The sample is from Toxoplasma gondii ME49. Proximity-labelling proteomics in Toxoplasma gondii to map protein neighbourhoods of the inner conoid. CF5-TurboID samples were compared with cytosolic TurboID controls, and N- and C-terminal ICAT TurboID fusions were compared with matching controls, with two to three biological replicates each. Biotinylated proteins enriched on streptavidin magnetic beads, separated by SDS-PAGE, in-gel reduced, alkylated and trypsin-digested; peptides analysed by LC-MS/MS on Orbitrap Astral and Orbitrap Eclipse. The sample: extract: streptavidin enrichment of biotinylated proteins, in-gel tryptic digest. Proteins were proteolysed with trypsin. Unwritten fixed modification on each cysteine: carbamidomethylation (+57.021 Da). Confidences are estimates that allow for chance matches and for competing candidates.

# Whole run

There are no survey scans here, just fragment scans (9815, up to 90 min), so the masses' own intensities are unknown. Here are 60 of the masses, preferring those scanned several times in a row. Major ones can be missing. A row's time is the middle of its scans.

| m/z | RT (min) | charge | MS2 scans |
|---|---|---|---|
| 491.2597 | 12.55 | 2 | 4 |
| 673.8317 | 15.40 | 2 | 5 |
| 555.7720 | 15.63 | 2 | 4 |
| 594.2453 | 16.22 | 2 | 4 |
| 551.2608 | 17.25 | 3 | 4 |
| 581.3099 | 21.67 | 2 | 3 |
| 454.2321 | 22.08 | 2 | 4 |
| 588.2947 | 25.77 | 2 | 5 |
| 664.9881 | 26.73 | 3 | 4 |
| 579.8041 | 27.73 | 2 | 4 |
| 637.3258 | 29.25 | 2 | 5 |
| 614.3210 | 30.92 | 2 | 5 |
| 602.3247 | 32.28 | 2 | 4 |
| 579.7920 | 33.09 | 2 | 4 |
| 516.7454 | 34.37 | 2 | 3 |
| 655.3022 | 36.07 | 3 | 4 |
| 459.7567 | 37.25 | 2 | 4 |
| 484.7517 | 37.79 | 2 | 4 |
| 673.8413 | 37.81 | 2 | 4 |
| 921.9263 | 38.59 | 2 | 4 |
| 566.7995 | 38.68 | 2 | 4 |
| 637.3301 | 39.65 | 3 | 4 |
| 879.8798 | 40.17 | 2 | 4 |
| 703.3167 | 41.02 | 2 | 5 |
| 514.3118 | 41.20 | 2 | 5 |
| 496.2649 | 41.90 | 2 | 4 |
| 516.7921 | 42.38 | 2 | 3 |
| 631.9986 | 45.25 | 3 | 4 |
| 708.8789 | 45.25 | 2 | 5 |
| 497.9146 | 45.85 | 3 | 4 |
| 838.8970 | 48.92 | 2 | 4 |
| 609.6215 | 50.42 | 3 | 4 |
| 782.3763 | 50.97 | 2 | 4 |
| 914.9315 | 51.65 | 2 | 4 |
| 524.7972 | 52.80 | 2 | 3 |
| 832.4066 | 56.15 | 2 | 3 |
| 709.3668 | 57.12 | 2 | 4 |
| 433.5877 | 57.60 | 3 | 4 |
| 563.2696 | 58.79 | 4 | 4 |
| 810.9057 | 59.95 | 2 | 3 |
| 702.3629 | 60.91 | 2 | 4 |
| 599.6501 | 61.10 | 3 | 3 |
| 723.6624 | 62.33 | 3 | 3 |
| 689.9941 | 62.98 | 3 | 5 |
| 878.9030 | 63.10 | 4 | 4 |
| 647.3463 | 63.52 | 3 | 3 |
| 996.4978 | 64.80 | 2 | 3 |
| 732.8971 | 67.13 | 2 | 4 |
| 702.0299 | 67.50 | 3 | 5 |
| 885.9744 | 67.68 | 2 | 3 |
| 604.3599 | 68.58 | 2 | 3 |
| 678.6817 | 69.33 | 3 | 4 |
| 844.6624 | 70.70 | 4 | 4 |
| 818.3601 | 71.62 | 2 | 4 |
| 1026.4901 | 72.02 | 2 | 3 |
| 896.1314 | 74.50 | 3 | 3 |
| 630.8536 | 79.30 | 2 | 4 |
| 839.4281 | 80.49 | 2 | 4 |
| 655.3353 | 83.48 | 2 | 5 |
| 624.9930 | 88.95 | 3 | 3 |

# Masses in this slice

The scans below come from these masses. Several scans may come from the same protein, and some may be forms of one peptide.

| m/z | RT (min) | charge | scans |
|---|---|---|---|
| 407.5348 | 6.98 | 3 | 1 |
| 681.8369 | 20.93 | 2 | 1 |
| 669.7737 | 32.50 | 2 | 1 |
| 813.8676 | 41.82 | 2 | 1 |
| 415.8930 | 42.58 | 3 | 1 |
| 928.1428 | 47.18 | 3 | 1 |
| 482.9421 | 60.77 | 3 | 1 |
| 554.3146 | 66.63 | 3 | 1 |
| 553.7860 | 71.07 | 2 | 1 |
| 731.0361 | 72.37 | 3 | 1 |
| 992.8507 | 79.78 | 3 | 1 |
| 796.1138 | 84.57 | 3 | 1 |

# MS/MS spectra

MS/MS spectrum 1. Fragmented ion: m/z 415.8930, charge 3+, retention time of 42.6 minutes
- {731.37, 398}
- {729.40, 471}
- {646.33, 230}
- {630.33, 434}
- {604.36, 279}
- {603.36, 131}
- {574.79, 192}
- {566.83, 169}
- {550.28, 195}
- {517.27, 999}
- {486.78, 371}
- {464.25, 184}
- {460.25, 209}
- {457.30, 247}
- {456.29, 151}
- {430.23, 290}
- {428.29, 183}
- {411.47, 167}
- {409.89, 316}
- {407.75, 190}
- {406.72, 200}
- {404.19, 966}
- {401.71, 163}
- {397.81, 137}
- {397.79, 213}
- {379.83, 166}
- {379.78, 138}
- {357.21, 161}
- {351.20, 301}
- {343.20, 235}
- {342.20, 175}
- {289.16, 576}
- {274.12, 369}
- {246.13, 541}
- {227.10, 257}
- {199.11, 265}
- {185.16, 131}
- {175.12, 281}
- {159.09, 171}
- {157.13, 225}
What it could be:
#1 CLLKDVLDNR (confidence 99%)
From: MIF4G domain-containing protein (TGME49_269180, S8GIM9)
Annotated peaks:
517.27 y4
404.19 y3
289.16 y2
246.13 a2
729.40 b6
630.33 b5
731.37 y6
486.78 y8(2+)
274.12 b2
409.89 prec-H2O(3+)
430.23 y7(2+)
175.12 y1
357.21 int. LKD

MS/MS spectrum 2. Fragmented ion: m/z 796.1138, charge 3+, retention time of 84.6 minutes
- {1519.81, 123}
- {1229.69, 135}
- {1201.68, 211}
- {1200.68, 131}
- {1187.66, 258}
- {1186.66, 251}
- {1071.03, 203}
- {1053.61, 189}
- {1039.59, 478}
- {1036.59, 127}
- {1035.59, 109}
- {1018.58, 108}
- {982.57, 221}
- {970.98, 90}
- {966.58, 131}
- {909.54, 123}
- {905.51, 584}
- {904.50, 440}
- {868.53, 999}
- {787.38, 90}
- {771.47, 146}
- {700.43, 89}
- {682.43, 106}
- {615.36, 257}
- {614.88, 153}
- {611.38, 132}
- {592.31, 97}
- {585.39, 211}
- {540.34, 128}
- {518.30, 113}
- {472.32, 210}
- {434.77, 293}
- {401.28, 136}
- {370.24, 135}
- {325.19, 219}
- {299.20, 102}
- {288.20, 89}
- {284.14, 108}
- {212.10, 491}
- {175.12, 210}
What it could be:
#1 KAVAGLAAGGLGSFFGNPADLALIR (confidence 99%)
From: 2-oxoglutarate/malate translocase OMT (OMT, A0A125YNC4)
Annotated peaks:
868.53 y8
212.10 int. NP
1039.59 y10
434.77 y8(2+)
1187.66 y11 iso1
1186.66 y11
982.57 y9
175.12 y1
472.32 y4
1053.61 b13
771.47 y7
370.24 b4
611.38 b7
1200.68 b14
966.58 b12
1036.59 b13-NH3
909.54 b11
518.30 b13-H2O(2+)
1035.59 b13-H2O
682.43 b8
288.20 y2
700.43 y6

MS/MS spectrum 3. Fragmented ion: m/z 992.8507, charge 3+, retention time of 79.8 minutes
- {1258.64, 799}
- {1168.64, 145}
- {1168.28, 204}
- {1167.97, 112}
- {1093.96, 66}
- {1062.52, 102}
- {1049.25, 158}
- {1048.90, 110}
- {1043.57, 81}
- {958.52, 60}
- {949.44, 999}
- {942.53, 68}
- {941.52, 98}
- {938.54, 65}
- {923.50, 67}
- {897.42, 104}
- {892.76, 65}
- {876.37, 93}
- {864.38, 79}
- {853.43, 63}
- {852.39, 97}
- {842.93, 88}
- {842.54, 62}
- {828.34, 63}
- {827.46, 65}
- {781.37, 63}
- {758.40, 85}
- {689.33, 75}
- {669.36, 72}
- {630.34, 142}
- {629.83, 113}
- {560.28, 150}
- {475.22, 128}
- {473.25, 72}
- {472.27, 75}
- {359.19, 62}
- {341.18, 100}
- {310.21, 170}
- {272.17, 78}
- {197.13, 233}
What it could be:
#1 SLSALTNASLLQGSSSSLPVLPYESPNSR via the M+1 peak (confidence 90%)
From: 3' exoribonuclease family, domain 1 domain-containing protein (TGME49_319650, A0A125YRQ6)
Annotated peaks:
949.44 y8
1258.64 y11
197.13 int. PV
560.28 y5
475.22 y8(2+)
629.83 y11(2+)
1062.52 y9
341.18 b4-H2O
852.39 y7
758.40 b8
472.27 b5
689.33 y6
473.25 y4
669.36 b7-H2O
359.19 b4
958.52 b10

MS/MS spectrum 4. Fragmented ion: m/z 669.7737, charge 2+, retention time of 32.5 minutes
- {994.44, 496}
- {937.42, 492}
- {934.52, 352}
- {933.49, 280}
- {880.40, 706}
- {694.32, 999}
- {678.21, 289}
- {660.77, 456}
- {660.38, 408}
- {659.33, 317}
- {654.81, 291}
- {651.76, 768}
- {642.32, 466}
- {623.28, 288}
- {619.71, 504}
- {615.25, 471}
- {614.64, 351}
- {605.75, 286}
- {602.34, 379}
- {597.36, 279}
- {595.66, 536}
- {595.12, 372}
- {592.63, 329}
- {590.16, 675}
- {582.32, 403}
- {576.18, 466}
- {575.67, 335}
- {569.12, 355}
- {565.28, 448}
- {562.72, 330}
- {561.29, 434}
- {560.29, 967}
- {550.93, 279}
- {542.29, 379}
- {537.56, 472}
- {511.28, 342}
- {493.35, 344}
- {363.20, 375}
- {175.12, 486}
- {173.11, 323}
What it could be:
#1 GGDDGGWEMATSR (confidence 99%)
From: MIF4G domain-containing protein (TGME49_269180, S8GIM9)
Annotated peaks:
694.32 y6
880.40 y7
994.44 y9
937.42 y8
175.12 y1
660.77 prec-H2O(2+)
565.28 y5
363.20 y3

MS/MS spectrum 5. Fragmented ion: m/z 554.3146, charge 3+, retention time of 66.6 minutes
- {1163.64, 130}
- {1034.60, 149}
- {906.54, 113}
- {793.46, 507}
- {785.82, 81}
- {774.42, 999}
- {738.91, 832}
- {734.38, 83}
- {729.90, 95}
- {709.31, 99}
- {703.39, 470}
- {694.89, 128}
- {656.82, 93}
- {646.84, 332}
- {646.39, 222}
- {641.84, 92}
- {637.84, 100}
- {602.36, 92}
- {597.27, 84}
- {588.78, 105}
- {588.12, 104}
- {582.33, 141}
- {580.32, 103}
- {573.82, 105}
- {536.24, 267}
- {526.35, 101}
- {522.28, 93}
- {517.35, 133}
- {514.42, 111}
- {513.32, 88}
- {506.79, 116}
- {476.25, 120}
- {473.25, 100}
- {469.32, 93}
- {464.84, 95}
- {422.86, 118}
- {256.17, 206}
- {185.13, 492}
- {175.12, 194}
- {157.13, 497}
What it could be:
#1 IAALEEQLFELTKR (confidence 99%)
From: Uncharacterized protein (TGME49_278130, S8GAK9)
Annotated peaks:
774.42 y13(2+)
738.91 y12(2+)
793.46 y6
157.13 a2
185.13 b2
703.39 y11(2+)
646.84 y10(2+)
646.39 y5
256.17 b3
175.12 y1
1034.60 y8
582.33 y9(2+)
517.35 y4
1163.64 y9
906.54 y7
637.84 y10-H2O(2+)
729.90 y12-H2O(2+)

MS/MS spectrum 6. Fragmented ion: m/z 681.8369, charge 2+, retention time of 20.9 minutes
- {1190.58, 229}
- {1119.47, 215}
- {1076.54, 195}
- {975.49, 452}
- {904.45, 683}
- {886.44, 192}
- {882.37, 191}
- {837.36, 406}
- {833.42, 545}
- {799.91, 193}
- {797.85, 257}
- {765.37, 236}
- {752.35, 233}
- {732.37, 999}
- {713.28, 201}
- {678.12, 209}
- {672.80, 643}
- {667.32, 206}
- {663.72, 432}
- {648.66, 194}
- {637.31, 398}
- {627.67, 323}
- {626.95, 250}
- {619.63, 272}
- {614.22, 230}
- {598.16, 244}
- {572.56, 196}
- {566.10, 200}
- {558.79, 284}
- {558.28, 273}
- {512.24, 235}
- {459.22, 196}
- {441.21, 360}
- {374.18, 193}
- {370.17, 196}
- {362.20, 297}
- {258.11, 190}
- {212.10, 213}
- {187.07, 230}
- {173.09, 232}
What it could be:
#1 ATGGTAATPSWSQK (confidence 99%)
From: MIF4G domain-containing protein (TGME49_269180, S8GIM9)
Annotated peaks:
732.37 y6
904.45 y8
833.42 y7
975.49 y9
637.31 y13-H2O(2+)
441.21 b6-H2O
362.20 y3
558.28 y11-H2O(2+)
512.24 b7-H2O
173.09 b2
1190.58 y12
212.10 b3-H2O
370.17 b5-H2O
459.22 b6
1076.54 y10
886.44 y8-H2O

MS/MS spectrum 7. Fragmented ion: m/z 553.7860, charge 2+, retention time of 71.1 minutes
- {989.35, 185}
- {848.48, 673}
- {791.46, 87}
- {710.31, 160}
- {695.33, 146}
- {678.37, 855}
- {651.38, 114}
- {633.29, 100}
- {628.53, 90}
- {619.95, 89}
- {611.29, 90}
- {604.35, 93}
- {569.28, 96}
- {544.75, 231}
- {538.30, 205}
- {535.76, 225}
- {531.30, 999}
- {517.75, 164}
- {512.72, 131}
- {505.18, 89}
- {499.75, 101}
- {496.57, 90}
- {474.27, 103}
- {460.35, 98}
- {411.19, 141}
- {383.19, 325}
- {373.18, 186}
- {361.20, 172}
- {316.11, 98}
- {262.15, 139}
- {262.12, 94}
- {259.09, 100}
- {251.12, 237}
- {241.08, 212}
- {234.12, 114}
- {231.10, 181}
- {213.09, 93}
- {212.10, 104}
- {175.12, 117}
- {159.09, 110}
What it could be:
#1 EEGLFGLWR (confidence 99%)
From: 2-oxoglutarate/malate translocase OMT (OMT, A0A125YNC4)
Annotated peaks:
531.30 y4
678.37 y5
848.48 y7
241.08 b2-H2O
231.10 a2
361.20 y2
411.19 b4-H2O
175.12 y1
159.09 W immonium
259.09 b2
316.11 b3
791.46 y6

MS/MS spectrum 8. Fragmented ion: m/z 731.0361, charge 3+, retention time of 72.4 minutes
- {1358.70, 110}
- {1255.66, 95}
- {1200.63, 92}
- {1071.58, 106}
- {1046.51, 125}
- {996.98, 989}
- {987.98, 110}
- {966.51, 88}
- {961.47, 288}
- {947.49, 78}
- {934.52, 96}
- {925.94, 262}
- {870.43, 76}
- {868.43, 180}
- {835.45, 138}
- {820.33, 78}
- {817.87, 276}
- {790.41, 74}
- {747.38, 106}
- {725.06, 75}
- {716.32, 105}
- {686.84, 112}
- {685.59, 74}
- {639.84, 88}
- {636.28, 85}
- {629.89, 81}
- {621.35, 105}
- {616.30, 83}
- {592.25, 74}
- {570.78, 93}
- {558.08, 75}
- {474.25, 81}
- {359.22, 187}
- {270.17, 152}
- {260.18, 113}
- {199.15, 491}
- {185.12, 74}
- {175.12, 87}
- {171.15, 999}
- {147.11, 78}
What it could be:
#1 VVAADTFESAEHVDVFDVIK (confidence 99%)
From: Oxidoreductase, short chain dehydrogenase/reductase family protein (TGME49_231920, A0A125YJ58)
Annotated peaks:
171.15 a2
996.98 y18(2+)
199.15 b2
961.47 y17(2+)
925.94 y16(2+)
868.43 y15(2+)
835.45 y7
1046.51 y19(2+)
1358.70 y12
987.98 y18-H2O(2+)
1071.58 y9
621.35 y5
934.52 y8
1200.63 y10
147.11 y1

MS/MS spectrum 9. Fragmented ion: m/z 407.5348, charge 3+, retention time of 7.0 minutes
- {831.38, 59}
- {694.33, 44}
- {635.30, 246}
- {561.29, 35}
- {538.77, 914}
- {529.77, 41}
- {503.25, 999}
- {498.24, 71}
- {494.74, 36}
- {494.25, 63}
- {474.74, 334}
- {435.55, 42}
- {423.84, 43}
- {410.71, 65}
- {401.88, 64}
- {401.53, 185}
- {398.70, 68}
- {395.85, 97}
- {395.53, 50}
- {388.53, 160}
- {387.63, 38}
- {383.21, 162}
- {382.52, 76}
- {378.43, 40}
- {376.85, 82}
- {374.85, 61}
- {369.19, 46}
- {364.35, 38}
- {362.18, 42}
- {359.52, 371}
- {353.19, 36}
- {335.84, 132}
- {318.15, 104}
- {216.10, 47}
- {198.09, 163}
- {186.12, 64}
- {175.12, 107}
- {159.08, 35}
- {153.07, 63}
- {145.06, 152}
What it could be:
#1 GSAGGAGKHDAHR (confidence 99%)
From: MIF4G domain-containing protein (TGME49_269180, S8GIM9)
Annotated peaks:
503.25 y10(2+)
538.77 y11(2+)
359.52 y11(3+)
474.74 y9(2+)
635.30 y5
401.53 prec-H2O(3+)
198.09 b3-H2O
383.21 y3
388.53 y12(3+)
145.06 b2
335.84 y10(3+)
175.12 y1
318.15 y5(2+)
498.24 y4
410.71 y7(2+)
186.12 int. GK
494.25 y10-H2O(2+)
216.10 b3
362.18 b9(2+)
529.77 y11-H2O(2+)
494.74 y10-NH3(2+)
159.08 int. SA

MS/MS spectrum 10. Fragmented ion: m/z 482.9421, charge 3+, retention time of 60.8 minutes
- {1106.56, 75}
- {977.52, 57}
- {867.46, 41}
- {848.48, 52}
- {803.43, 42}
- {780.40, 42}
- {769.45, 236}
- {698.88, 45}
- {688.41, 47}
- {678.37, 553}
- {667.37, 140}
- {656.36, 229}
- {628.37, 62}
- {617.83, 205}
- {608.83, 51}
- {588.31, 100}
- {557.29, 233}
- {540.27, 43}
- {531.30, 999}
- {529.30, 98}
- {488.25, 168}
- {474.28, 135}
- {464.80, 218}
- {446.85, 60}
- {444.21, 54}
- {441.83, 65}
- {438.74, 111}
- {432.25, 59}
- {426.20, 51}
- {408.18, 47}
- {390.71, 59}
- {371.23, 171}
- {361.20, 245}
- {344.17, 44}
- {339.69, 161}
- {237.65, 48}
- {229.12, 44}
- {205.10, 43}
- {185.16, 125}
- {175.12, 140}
Relative to scan 7, this peptide measures about 340.25 Da heavier. The peaks in common include that scan's y1, y2, y4, y5 and y7. Moved by the same mass: that scan's b3 to 656.36 (b6 here).
What it could be:
#1 IVKEEGLFGLWR (confidence 99%)
From: 2-oxoglutarate/malate translocase OMT (OMT, A0A125YNC4)
Annotated peaks:
531.30 y4
678.37 y5
361.20 y2
769.45 b7
656.36 b6
617.83 y10(2+)
339.69 y5(2+)
175.12 y1
667.37 y11(2+)
474.28 y3
185.16 a2
1106.56 y9
628.37 a6
977.52 y8
444.21 int. KEEG
848.48 y7
608.83 y10-H2O(2+)
237.65 y3(2+)
344.17 y2-NH3
205.10 int. FG

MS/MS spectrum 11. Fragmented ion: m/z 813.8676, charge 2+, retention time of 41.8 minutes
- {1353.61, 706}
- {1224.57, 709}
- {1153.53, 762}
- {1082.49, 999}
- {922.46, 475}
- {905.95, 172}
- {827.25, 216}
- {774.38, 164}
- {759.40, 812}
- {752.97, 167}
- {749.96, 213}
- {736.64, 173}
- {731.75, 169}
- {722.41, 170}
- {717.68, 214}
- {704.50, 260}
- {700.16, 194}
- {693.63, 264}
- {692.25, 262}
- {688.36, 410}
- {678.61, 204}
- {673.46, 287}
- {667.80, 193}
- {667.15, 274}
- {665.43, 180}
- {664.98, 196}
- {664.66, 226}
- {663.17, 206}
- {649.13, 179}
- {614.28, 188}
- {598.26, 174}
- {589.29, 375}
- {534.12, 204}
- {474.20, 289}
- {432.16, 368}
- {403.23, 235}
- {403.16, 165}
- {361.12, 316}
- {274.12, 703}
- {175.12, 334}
What it could be:
#1 LCEAACYAVADEVR (confidence 99%)
From: 3' exoribonuclease family, domain 1 domain-containing protein (TGME49_319650, A0A125YRQ6)
Annotated peaks:
1082.49 y9
759.40 y7
1153.53 y10
1224.57 y11
1353.61 y12
274.12 b2
922.46 y8
688.36 y6
589.29 y5
432.16 int. CEAA
175.12 y1
361.12 int. CEA
474.20 b4
403.23 y3
403.16 b3

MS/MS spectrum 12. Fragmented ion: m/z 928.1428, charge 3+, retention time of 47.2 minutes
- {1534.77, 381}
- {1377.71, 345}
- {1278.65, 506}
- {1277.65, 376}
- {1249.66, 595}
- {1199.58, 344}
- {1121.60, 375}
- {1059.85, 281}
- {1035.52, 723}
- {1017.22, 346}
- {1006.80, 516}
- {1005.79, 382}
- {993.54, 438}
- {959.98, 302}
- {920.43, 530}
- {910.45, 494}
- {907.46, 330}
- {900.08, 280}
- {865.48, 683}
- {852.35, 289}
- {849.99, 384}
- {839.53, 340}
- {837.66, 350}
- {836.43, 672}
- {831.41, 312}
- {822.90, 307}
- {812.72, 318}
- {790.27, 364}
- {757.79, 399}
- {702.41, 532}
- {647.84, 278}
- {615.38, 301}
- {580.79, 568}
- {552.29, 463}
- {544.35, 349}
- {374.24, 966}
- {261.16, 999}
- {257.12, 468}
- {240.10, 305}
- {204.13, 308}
What it could be:
#1 LSELHQQAQLEQQQQQYSAGILGGK (confidence 99%)
From: MIF4G domain-containing protein (TGME49_269180, S8GIM9)
Annotated peaks:
261.16 y3
374.24 y4
1035.52 b9
865.48 y9
836.43 b7
1249.66 y12
702.41 y8
1278.65 b11 iso1
257.12 int. QQ
552.29 y11-H2O(2+)
993.54 y10
1277.65 b11
1121.60 y11
544.35 y6
1377.71 y13
907.46 b8
831.41 b14(2+)
204.13 y2
822.90 b14-NH3(2+)
615.38 y7

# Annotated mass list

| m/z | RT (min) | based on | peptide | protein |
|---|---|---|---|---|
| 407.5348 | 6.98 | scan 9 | GSAGGAGKHDAHR | MIF4G domain-containing protein (S8GIM9) |
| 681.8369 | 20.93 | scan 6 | ATGGTAATPSWSQK | MIF4G domain-containing protein (S8GIM9) |
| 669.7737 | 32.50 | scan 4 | GGDDGGWEMATSR | MIF4G domain-containing protein (S8GIM9) |
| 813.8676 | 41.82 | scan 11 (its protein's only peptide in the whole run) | LCEAACYAVADEVR | 3' exoribonuclease family, domain 1 domain-containing protein (A0A125YRQ6) (rests on one peptide) |
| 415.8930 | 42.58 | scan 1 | CLLKDVLDNR | MIF4G domain-containing protein (S8GIM9) |
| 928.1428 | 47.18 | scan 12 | LSELHQQAQLEQQQQQYSAGILGGK | MIF4G domain-containing protein (S8GIM9) |
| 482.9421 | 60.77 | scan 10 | IVKEEGLFGLWR | OMT |
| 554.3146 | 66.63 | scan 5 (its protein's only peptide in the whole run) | IAALEEQLFELTKR | Uncharacterized protein (S8GAK9) (rests on one peptide) |
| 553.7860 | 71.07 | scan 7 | EEGLFGLWR | OMT |
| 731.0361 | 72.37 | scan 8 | VVAADTFESAEHVDVFDVIK | Oxidoreductase, short chain dehydrogenase/reductase family protein (A0A125YJ58) |
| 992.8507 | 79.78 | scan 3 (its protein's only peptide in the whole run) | SLSALTNASLLQGSSSSLPVLPYESPNSR via the M+1 peak | 3' exoribonuclease family, domain 1 domain-containing protein (A0A125YRQ6) (rests on one peptide) |
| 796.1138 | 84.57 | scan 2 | KAVAGLAAGGLGSFFGNPADLALIR | OMT |

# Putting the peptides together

- Scans 1, 4, 6, 9 and 12: 5 peptides of MIF4G domain-containing protein (TGME49_269180, S8GIM9). These scans cover residues 835-848, 1192-1204, 2308-2317, 2335-2359 and 2367-2379 of its 2668 residues.
- Scans 2, 7 and 10: 3 peptides of 2-oxoglutarate/malate translocase OMT (OMT, A0A125YNC4). These scans cover residues 132-156 and 181-192 of its 323 residues.
- Scans 3 and 11: 2 peptides of 3' exoribonuclease family, domain 1 domain-containing protein (TGME49_319650, A0A125YRQ6). These scans cover residues 7-35 and 259-272 of its 303 residues.